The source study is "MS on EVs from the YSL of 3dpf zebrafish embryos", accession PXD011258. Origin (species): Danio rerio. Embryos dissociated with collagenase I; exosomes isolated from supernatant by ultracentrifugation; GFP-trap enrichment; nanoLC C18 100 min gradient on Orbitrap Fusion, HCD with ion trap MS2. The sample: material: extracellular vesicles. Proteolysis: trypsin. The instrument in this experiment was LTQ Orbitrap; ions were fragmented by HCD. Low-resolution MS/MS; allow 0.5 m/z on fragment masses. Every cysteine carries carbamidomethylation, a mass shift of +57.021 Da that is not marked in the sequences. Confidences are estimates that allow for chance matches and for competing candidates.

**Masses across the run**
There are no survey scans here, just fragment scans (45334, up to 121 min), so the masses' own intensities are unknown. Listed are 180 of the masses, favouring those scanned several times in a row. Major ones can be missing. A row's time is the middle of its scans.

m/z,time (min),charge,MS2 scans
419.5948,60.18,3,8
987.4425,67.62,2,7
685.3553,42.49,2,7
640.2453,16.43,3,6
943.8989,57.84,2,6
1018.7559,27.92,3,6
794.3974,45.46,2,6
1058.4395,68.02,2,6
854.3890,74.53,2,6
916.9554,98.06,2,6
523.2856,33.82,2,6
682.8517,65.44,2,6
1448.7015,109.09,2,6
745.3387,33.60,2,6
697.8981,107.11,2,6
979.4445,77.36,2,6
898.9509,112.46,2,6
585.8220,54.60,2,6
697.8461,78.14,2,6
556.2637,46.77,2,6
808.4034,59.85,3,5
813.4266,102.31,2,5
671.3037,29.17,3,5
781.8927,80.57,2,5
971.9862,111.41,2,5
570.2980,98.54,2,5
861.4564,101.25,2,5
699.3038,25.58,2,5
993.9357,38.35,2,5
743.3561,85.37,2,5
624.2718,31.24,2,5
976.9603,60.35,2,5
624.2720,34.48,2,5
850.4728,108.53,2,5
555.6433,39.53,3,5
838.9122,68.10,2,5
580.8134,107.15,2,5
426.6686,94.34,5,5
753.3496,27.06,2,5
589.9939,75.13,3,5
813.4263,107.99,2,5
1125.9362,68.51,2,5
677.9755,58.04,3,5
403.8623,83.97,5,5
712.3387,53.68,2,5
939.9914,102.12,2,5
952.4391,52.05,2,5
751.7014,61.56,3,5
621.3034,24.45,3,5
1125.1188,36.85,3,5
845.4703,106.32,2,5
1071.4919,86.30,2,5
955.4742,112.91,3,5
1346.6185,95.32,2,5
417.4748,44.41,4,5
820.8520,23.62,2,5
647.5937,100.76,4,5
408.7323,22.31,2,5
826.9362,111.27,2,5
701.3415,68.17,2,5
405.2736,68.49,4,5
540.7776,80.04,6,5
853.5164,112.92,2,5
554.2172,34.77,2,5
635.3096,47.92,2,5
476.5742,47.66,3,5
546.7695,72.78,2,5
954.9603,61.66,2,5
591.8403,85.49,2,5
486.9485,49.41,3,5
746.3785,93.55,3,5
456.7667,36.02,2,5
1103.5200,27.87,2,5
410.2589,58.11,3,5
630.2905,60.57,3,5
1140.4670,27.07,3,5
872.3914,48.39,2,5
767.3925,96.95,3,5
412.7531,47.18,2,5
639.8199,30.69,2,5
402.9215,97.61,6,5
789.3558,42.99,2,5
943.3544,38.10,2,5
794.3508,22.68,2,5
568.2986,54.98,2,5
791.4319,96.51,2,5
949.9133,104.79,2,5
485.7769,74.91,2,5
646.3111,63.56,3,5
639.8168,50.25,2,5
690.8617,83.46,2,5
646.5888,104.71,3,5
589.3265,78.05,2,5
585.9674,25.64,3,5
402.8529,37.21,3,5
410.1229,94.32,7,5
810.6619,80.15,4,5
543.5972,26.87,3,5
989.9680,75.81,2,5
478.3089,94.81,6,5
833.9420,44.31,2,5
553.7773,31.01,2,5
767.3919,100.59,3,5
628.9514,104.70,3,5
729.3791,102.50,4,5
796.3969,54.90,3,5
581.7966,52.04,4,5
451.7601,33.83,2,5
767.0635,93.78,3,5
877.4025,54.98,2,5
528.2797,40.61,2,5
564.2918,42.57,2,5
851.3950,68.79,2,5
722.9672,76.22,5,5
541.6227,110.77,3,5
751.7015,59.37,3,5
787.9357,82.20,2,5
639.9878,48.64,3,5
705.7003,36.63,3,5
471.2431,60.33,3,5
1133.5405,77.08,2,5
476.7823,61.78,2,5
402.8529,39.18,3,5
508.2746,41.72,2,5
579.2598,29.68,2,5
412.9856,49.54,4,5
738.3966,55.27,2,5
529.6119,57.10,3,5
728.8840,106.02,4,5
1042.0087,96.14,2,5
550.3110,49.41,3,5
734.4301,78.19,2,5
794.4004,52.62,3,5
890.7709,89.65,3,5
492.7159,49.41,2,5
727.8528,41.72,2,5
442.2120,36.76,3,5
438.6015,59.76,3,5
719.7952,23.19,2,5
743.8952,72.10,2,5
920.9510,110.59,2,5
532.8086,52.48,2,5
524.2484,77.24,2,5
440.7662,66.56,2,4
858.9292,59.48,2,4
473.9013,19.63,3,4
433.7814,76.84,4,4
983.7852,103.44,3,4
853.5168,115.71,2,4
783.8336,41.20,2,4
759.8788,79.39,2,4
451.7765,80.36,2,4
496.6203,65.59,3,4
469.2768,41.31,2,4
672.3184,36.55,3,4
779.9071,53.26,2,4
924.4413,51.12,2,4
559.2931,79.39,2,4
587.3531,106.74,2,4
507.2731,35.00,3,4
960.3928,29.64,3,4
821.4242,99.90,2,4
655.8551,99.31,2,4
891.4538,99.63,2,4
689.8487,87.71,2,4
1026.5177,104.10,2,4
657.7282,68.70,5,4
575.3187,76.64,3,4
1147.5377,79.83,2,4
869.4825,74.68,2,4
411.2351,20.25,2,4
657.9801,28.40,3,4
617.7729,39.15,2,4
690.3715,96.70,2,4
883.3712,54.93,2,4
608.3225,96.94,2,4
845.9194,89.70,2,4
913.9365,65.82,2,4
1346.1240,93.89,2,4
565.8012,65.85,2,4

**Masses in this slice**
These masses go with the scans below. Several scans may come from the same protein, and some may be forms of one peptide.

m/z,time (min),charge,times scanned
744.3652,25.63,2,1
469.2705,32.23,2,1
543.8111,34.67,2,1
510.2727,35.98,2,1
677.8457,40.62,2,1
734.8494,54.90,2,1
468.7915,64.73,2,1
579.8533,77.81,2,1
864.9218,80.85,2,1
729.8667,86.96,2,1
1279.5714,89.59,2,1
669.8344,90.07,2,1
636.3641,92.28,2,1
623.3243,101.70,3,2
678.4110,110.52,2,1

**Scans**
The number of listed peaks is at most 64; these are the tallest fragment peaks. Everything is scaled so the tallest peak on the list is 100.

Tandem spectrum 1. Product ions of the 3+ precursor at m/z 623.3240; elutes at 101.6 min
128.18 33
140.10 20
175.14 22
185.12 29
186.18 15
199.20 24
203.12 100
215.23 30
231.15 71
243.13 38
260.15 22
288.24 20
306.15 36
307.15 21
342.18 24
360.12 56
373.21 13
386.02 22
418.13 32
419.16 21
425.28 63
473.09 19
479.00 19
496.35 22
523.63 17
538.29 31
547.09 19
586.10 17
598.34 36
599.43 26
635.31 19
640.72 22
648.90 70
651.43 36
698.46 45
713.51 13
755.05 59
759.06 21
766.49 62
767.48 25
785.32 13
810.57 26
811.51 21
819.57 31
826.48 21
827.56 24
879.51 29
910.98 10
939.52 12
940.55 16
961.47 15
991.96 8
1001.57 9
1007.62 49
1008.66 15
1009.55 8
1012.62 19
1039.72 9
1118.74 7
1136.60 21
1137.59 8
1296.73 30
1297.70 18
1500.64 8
Peptide: TEELVCEQLDLLHLR
Reliability: 99%
Annotation:
175.14 y1
203.12 a2
231.15 b2
288.24 y2
342.18 b3-H2O
360.12 b3
425.28 y3
538.29 y4
648.90 y10 2+
651.43 y5
698.46 y11 2+
713.51 b12-H2O 2+
755.05 y12 2+
766.49 y6
767.48 y6 13C
810.57 y13-H2O 2+
819.57 y13 2+
879.51 y7
1007.62 y8
1008.66 y8 13C
1118.74 y9-H2O
1136.60 y9
1137.59 y9 13C
1296.73 y10
1297.70 y10 13C

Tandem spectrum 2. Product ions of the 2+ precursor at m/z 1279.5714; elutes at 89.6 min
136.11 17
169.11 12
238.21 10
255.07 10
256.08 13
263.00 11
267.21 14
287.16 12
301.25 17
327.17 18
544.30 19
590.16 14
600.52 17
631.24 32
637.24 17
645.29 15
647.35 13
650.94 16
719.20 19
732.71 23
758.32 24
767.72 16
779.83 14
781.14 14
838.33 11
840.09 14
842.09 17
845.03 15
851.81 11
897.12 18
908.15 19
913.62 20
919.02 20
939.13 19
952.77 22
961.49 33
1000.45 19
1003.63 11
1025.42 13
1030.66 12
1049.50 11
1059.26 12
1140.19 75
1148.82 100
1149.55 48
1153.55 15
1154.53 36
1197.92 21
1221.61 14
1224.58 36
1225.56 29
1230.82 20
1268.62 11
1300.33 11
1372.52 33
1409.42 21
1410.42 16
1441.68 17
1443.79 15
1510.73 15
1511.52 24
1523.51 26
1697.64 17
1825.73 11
Peptide: VYPASAGSEWTGQAETYESSFYK
Reliability: 90%
Annotation:
136.11 immonium Y
544.30 y4
631.24 y5
913.62 y15 2+
1148.82 y21 2+
1149.55 b11
1153.55 y9
1224.58 y10
1225.56 y10 13C
1510.73 y13
1825.73 y15

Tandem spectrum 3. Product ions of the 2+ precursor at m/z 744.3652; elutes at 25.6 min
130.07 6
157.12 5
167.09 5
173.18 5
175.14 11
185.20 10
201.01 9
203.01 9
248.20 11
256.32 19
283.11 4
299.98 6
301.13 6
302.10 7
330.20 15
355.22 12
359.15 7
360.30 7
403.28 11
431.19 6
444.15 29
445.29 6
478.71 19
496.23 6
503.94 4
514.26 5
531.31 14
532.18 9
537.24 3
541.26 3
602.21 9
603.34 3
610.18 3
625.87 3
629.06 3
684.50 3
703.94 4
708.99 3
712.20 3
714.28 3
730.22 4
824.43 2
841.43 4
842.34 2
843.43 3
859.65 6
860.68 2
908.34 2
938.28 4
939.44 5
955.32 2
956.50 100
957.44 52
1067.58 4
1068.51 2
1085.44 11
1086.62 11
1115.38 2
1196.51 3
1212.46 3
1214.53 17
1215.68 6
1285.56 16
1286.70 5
Peptide: TTAEEPEQASPVTK
Reliability: 99%
Annotation:
130.07 y1-NH3
175.14 a2
185.20 b2-H2O
203.01 b2
248.20 y2
256.32 b3-H2O
330.20 y3-NH3
403.28 b4
444.15 y4
445.29 y4 13C
478.71 y9 2+
531.31 y5
602.21 y6
603.34 y6 13C
629.06 b6
712.20 y7-H2O
841.43 y8-H2O
956.50 y9
1067.58 y10-H2O
1085.44 y10
1196.51 y11-H2O
1214.53 y11
1215.68 y11 13C
1285.56 y12
1286.70 y12 13C

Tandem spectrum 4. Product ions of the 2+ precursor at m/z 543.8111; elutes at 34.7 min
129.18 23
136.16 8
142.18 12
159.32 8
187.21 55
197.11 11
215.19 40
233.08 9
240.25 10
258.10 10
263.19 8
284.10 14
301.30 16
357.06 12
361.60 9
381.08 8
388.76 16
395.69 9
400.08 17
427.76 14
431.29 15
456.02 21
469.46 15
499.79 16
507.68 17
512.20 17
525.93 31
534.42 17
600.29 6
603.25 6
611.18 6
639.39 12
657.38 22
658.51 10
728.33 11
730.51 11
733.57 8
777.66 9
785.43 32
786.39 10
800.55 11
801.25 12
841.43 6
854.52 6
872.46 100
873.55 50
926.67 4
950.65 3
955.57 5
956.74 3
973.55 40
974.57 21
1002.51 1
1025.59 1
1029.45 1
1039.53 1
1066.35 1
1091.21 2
Peptide: ITSGAASVVGPK
Reliability: 99%
Annotation:
129.18 y1-H2O
187.21 a2
197.11 b2-H2O
215.19 b2
284.10 b3-H2O or y3-NH3
301.30 y3
427.76 y10-H2O 2+
639.39 y7-H2O
657.38 y7
658.51 y7 13C
728.33 y8
785.43 y9
854.52 y10-H2O
872.46 y10
873.55 y10 13C
955.57 y11-H2O
956.74 y11-H2O 13C
973.55 y11
974.57 y11 13C

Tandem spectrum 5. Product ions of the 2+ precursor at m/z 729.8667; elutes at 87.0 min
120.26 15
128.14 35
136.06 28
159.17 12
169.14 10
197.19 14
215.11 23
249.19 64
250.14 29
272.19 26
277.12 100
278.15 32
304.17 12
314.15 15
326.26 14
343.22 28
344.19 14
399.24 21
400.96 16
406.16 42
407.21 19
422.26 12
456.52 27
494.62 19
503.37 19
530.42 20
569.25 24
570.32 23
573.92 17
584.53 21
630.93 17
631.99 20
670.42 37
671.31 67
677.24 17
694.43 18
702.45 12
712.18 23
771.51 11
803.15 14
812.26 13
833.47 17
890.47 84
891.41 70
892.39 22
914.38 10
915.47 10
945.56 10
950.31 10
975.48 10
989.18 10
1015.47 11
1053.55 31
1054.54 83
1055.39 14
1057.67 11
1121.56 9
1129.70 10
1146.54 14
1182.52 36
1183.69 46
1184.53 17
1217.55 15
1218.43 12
Peptide: FEEYGYTLIAPR
Reliability: 99%
Annotation:
136.06 immonium Y
249.19 a2
272.19 y2
277.12 b2
343.22 y3
406.16 b3
569.25 b4
670.42 y6
833.47 y7
890.47 y8
975.48 a8
1053.55 y9
1182.52 y10

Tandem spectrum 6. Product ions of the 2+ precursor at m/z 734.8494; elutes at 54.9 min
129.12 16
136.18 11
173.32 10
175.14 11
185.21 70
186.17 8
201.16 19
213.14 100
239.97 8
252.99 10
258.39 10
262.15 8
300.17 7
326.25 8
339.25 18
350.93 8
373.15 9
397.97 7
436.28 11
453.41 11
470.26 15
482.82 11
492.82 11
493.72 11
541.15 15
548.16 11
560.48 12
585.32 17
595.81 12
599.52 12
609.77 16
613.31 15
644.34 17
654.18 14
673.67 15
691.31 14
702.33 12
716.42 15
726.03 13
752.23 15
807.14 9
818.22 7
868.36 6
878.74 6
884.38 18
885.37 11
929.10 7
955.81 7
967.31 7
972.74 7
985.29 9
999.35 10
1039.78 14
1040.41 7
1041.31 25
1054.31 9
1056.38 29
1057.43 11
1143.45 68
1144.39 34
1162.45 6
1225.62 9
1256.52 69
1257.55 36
Peptide: IVISGDADIDHDQA
Reliability: 99%
Annotation:
185.21 a2
201.16 y2-NH3
213.14 b2
326.25 b3
470.26 b5 or y4
585.32 b6
726.03 precursor-H2O 2+
884.38 y8
885.37 y8 13C
999.35 y9
1056.38 y10
1057.43 y10 13C
1143.45 y11
1144.39 y11 13C
1256.52 y12
1257.55 y12 13C

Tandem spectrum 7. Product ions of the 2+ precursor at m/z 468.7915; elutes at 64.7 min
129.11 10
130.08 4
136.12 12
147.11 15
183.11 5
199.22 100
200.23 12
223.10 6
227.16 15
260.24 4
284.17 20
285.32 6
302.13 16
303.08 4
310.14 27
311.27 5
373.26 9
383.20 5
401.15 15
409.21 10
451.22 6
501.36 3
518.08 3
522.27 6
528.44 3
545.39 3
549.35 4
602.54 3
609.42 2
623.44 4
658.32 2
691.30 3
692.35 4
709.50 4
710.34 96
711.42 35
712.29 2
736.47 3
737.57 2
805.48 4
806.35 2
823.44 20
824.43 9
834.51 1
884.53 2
Peptide: LISTLVYK
Reliability: 98%
Annotation:
129.11 y1-H2O
136.12 immonium Y
147.11 y1
199.22 a2
227.16 b2
310.14 y2
409.21 y3
522.27 y4
528.44 b5
609.42 b6-H2O
623.44 y5
692.35 y6-H2O
710.34 y6
711.42 y6 13C
805.48 y7-H2O
823.44 y7
824.43 y7 13C

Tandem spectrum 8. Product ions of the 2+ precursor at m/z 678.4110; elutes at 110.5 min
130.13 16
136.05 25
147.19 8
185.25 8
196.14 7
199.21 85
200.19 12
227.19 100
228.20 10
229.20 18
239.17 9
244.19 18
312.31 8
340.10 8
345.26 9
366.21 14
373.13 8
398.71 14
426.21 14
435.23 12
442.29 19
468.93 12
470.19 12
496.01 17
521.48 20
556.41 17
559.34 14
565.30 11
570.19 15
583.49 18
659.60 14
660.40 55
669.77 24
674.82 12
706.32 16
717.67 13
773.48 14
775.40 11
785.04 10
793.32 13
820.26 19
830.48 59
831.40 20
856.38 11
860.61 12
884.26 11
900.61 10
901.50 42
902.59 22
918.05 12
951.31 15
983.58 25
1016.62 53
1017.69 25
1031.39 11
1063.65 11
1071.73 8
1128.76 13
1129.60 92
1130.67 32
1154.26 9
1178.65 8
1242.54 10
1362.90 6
Peptide: LLLDAGITAELVK
Reliability: 99%
Annotation:
130.13 y1-NH3
147.19 y1
199.21 a2
227.19 b2
229.20 y2-NH3
312.31 a3
340.10 b3
559.34 y5
565.30 b6-H2O or y11 2+
583.49 b6
660.40 y6
773.48 y7
830.48 y8
831.40 y8 13C
901.50 y9
902.59 y9 13C
1016.62 y10
1017.69 y10 13C
1129.60 y11
1130.67 y11 13C

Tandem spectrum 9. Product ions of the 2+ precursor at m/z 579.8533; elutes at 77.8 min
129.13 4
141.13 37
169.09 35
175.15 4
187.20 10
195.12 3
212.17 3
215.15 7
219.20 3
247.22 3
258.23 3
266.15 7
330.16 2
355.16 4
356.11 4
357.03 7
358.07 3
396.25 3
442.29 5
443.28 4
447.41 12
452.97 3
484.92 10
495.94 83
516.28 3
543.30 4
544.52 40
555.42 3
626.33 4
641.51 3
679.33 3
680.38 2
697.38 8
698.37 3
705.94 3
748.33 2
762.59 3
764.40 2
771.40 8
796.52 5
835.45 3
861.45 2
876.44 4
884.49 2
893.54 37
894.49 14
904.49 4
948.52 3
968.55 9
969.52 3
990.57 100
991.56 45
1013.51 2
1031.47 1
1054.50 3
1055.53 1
Peptide: APPPVAALGPLR
Reliability: 99%
Annotation:
141.13 a2
169.09 b2
175.15 y1
266.15 b3
442.29 y4
447.41 y9 2+
495.94 y10 2+
544.52 y11 2+
555.42 y5
626.33 y6
697.38 y7
698.37 y7 13C
796.52 y8
876.44 y9-NH3
893.54 y9
894.49 y9 13C
990.57 y10
991.56 y10 13C

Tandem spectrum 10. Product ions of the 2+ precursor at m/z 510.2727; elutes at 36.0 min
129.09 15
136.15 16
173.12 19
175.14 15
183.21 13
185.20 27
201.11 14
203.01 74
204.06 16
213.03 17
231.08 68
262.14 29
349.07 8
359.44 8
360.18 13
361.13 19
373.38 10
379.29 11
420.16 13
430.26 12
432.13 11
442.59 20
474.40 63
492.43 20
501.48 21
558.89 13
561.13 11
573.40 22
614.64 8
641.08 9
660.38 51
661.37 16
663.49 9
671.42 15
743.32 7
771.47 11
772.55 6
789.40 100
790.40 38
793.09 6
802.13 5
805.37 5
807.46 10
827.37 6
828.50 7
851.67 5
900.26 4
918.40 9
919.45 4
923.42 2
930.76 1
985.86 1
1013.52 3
Peptide: TEESVLVSR
Reliability: 99%
Annotation:
175.14 y1
203.01 a2
213.03 b2-H2O
231.08 b2
262.14 y2
360.18 b3
361.13 y3
474.40 y4
501.48 precursor-H2O 2+
573.40 y5
660.38 y6
661.37 y6 13C
771.47 y7-H2O
772.55 y7-H2O 13C
789.40 y7
790.40 y7 13C
827.37 b8-H2O
918.40 y8
919.45 y8 13C

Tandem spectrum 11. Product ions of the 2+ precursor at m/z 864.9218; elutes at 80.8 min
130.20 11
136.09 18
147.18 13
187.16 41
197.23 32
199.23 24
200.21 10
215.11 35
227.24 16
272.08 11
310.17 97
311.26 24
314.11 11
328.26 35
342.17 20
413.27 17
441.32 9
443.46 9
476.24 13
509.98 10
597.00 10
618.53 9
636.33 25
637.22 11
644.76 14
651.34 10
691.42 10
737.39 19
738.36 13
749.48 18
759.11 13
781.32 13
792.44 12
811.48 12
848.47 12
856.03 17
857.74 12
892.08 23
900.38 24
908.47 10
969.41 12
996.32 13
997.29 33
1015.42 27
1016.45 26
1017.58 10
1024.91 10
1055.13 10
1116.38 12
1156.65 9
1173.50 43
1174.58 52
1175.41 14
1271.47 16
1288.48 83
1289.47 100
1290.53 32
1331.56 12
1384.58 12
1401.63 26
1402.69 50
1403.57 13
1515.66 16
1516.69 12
Peptide: ITLLDGTDYTCTVEK
Reliability: 99%
Annotation:
136.09 immonium Y
147.18 y1
187.16 a2
197.23 b2-H2O
215.11 b2
310.17 b3-H2O
328.26 b3
413.27 a4
441.32 b4
476.24 y4
636.33 y5
637.22 y5 13C
644.76 y11 2+
737.39 y6
811.48 b8-H2O
856.03 precursor-H2O 2+
900.38 y7
1015.42 y8
1116.38 y9
1173.50 y10
1271.47 y11-NH3
1288.48 y11
1384.58 y12-NH3
1401.63 y12

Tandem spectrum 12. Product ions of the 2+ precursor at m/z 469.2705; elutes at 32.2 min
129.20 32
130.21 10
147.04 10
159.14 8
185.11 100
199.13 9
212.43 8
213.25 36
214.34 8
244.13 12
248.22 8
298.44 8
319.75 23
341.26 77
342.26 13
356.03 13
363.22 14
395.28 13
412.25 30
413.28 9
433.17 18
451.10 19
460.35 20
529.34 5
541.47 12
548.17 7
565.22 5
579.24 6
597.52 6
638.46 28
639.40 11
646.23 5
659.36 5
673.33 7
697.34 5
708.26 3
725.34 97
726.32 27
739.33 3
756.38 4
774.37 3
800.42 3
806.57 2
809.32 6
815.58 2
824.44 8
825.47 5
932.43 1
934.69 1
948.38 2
Peptide: LVSPEAPPK
Reliability: 99%
Annotation:
129.20 y1-H2O
147.04 y1
185.11 a2
213.25 b2
244.13 y2
319.75 y6 2+
341.26 y3
363.22 y7 2+
395.28 y4-NH3
412.25 y4
413.28 y4 13C
460.35 precursor-H2O 2+
541.47 y5
579.24 b6-H2O
638.46 y6
639.40 y6 13C
725.34 y7
726.32 y7 13C
774.37 b8-NH3
806.57 y8-H2O
824.44 y8
825.47 y8 13C

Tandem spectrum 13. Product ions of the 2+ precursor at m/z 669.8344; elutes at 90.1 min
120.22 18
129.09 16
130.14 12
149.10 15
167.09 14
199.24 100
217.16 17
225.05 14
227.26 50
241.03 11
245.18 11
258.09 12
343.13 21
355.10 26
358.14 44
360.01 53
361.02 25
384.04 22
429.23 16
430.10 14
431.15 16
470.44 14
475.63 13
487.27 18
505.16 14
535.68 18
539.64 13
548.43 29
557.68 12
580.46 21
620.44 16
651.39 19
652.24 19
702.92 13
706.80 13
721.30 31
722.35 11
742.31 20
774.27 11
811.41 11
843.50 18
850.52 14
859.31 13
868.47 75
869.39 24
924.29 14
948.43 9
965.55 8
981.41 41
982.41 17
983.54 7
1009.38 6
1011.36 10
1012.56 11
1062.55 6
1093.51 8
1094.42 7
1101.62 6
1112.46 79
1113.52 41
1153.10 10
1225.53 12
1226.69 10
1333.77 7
Peptide: IIMLFTDGGEDK
Reliability: 99%
Annotation:
129.09 y1-H2O
199.24 a2
227.26 b2
245.18 y2-NH3
358.14 b3
431.15 y4-NH3
487.27 y5-H2O
505.16 y5
721.30 y7
722.35 y7 13C
868.47 y8
869.39 y8 13C
948.43 b9
981.41 y9
982.41 y9 13C
1112.46 y10
1113.52 y10 13C
1225.53 y11
1226.69 y11 13C

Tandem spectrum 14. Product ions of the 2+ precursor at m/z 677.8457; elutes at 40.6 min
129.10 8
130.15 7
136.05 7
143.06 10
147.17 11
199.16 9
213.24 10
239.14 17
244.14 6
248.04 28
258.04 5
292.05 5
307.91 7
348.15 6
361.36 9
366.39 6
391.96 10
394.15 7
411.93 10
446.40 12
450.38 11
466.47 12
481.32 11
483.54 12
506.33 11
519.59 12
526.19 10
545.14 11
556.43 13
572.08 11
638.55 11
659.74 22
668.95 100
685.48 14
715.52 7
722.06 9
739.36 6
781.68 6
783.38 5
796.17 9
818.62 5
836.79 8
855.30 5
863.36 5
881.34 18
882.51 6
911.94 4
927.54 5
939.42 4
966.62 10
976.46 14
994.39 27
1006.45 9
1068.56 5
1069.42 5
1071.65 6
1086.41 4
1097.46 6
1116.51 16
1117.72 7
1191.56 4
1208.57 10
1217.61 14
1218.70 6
Peptide: HTDDSEPVILTK
Reliability: 99%
Annotation:
129.10 y1-H2O
147.17 y1
239.14 b2
248.04 y2
361.36 y3
556.43 y5-NH3 or b5
668.95 precursor-H2O 2+
863.36 b8-H2O
881.34 b8
882.51 b8 13C
976.46 b9-H2O
994.39 b9
1116.51 y10
1208.57 b11
1217.61 y11
1218.70 y11 13C

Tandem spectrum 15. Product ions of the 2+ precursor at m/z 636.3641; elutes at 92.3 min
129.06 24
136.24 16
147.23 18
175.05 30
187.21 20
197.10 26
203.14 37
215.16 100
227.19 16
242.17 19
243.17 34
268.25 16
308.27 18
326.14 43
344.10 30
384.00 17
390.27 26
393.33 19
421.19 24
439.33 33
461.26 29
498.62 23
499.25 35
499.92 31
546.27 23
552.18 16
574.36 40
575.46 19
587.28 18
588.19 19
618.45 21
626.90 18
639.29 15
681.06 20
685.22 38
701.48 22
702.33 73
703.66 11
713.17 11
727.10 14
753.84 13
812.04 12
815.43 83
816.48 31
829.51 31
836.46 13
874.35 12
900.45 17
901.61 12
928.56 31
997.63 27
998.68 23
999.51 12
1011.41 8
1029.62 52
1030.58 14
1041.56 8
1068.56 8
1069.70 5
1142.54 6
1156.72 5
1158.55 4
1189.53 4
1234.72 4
Peptide: EITLLQLANEK
Reliability: 99%
Annotation:
129.06 y1-H2O
147.23 y1
215.16 a2
243.17 b2
326.14 b3-H2O
344.10 b3
390.27 y3
439.33 b4-H2O
461.26 y4
574.36 y5
575.46 y5 13C
702.33 y6
815.43 y7
816.48 y7 13C
928.56 y8
1029.62 y9
1030.58 y9 13C
1142.54 y10

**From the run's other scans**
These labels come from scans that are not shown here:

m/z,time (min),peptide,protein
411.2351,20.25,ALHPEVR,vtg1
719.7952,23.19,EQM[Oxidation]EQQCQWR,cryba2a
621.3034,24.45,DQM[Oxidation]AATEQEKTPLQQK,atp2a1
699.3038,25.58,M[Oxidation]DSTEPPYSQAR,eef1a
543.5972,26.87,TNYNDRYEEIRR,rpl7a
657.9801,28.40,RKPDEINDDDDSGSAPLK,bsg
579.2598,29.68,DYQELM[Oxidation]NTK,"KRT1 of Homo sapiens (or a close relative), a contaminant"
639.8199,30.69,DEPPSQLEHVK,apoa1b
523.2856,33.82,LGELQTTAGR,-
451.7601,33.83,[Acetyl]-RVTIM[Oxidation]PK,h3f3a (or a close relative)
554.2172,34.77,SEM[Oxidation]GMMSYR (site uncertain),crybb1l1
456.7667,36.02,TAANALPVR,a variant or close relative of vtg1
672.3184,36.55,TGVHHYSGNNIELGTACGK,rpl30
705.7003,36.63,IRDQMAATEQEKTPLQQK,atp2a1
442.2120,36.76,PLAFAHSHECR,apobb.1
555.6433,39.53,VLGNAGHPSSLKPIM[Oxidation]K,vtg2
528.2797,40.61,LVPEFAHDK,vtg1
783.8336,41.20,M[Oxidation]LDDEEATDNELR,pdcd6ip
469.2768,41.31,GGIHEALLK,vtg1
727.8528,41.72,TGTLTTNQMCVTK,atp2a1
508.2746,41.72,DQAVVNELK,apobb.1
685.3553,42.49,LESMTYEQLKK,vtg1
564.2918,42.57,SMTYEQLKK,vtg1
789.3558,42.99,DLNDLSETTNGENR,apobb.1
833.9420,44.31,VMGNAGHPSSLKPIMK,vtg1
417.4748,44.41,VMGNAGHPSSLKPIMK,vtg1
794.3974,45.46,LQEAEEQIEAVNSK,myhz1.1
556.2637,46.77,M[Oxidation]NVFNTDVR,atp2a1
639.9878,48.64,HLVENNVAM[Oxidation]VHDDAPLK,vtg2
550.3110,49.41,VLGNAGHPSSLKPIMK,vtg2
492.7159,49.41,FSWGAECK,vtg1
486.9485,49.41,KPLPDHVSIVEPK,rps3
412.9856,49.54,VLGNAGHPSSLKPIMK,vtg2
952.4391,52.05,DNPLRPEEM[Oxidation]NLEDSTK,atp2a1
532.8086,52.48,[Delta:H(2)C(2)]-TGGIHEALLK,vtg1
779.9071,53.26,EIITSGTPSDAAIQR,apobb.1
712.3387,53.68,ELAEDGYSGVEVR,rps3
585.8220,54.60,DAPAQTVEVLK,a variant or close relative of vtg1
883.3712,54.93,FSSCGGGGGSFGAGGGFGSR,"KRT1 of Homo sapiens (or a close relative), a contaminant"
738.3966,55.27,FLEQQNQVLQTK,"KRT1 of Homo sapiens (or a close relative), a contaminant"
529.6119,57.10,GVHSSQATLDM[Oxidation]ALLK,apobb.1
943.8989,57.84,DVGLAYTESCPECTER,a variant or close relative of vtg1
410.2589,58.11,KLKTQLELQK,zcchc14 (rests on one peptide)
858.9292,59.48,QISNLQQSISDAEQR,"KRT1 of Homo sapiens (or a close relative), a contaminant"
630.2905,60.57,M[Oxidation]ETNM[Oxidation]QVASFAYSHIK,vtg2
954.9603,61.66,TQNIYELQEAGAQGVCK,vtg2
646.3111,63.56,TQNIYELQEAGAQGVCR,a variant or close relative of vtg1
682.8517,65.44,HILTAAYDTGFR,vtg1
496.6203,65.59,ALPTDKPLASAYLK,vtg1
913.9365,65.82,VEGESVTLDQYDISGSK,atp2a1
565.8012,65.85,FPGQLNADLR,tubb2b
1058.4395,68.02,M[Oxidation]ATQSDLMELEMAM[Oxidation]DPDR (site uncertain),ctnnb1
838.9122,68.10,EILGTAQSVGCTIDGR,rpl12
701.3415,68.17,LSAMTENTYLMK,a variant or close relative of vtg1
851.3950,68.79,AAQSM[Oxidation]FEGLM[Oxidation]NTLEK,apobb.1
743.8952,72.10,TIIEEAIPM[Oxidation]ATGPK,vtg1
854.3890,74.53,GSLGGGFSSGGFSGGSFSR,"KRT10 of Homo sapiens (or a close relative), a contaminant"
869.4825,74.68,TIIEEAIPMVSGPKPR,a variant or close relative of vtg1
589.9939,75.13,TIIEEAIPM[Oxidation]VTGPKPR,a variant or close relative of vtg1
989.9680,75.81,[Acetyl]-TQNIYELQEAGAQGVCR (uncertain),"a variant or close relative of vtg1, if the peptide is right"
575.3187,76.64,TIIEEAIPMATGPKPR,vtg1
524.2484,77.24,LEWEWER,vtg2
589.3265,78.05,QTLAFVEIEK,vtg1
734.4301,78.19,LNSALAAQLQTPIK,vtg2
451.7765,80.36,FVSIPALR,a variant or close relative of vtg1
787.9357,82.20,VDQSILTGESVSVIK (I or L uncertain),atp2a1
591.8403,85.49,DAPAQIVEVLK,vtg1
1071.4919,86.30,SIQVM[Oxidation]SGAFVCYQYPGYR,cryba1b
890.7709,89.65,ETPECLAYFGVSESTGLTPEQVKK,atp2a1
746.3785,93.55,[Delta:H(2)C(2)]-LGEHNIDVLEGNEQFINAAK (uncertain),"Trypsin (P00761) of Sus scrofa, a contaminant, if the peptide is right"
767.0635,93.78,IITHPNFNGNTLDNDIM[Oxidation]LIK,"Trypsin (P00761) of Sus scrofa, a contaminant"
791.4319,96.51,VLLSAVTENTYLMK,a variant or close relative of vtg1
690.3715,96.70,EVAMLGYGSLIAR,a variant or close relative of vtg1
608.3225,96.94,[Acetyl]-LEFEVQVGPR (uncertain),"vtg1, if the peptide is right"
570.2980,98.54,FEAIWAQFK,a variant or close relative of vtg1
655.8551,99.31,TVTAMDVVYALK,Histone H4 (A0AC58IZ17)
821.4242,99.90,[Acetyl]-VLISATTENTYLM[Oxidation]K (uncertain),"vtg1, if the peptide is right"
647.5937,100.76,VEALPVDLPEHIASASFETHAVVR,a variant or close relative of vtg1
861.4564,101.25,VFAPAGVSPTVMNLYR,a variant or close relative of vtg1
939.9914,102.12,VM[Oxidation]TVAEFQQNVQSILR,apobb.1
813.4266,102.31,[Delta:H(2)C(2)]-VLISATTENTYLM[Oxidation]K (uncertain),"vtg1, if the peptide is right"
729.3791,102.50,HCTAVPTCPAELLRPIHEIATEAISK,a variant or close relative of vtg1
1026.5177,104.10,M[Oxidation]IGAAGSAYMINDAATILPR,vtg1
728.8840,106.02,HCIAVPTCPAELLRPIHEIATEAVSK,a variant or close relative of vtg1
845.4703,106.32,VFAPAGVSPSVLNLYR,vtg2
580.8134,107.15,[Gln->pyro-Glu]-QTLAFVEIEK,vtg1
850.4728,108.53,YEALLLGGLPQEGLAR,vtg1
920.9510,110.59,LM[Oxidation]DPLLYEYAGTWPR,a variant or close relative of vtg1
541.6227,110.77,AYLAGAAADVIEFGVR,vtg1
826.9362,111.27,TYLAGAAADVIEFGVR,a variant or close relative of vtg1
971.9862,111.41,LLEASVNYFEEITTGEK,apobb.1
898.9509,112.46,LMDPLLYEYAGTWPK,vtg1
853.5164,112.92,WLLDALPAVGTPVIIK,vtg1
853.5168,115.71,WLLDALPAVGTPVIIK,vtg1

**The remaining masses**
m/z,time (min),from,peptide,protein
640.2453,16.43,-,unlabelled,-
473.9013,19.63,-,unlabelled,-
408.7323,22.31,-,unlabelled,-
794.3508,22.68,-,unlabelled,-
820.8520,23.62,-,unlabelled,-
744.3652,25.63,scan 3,TTAEEPEQASPVTK,epb41l3b
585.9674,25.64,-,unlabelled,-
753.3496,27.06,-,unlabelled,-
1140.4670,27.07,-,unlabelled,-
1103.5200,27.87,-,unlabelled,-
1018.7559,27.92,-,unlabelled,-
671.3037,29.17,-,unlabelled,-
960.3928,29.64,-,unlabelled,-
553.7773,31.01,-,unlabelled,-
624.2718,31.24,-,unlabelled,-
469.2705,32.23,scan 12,LVSPEAPPK,epb41l3b
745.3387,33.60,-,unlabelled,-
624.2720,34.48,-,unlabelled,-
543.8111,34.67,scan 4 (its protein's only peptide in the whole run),ITSGAASVVGPK,fam3c (rests on one peptide)
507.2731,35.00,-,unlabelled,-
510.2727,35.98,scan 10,TEESVLVSR,cacna2d1a
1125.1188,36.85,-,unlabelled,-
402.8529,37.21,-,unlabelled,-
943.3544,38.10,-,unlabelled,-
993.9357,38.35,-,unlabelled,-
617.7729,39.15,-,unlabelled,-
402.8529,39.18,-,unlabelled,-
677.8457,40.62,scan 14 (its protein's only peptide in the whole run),HTDDSEPVILTK,fam234a (rests on one peptide)
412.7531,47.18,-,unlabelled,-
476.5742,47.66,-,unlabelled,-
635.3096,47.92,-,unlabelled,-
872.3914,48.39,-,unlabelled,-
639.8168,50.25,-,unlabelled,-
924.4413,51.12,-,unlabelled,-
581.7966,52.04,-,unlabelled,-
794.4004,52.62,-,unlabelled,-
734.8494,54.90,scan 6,IVISGDADIDHDQA,epb41l3b
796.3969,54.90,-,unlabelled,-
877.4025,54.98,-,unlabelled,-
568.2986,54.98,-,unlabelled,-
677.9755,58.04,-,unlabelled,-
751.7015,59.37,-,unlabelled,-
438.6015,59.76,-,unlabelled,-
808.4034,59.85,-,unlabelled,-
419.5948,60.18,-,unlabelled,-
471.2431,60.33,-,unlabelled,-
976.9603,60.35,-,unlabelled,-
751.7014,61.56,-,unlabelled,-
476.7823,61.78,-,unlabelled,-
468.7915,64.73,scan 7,LISTLVYK,xpo1b
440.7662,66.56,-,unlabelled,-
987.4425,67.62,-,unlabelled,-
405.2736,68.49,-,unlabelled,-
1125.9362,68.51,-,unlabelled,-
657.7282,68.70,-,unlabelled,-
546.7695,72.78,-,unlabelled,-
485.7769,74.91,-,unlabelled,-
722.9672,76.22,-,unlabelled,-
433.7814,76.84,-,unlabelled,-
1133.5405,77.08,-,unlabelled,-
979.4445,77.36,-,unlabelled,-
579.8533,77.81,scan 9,APPPVAALGPLR,Zona pellucida sperm-binding protein 4 (F1QNI8)
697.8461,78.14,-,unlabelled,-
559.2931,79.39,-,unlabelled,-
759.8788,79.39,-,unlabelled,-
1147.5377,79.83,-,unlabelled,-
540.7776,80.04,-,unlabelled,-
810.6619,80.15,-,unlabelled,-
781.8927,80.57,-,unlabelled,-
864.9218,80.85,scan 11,ITLLDGTDYTCTVEK,epb41l3b
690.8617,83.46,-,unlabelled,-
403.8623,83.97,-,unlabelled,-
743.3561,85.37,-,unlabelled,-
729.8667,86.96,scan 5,FEEYGYTLIAPR,cacna2d1a
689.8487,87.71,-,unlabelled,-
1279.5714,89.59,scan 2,VYPASAGSEWTGQAETYESSFYK,cacna2d1a
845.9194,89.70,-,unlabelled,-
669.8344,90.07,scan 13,IIMLFTDGGEDK,cacna2d1a
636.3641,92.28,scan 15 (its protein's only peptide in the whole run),EITLLQLANEK,tbc1d24 (rests on one peptide)
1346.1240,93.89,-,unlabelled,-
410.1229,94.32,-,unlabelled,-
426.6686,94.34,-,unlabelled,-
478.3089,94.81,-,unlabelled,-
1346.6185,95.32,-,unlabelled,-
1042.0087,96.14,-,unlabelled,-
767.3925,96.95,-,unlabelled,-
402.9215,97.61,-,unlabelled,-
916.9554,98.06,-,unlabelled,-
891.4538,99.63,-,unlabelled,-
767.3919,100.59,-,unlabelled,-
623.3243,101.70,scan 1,TEELVCEQLDLLHLR,abce1
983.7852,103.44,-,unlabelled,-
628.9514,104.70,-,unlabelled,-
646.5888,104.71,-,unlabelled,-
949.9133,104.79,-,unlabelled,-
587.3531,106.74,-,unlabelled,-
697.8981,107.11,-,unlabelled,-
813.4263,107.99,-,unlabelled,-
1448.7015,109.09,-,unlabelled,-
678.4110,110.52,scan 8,LLLDAGITAELVK,cacna2d1a
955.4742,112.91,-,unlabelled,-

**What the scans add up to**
- Scans 2, 5, 8, 10 and 13: 5 peptides of Voltage-dependent calcium channel subunit alpha-2/delta-1a isoform X1 (cacna2d1a, A0A8M3ARM5). These scans cover residues 355-366, 643-654, 696-708, 733-755 and 775-783 of its 1092 residues.
- Scans 3, 6, 11 and 12: 4 peptides of Band 4.1-like protein 3b (epb41l3b, Q6NSM6). These scans cover residues 70-84, 359-367, 462-475 and 790-803 of its 838 residues.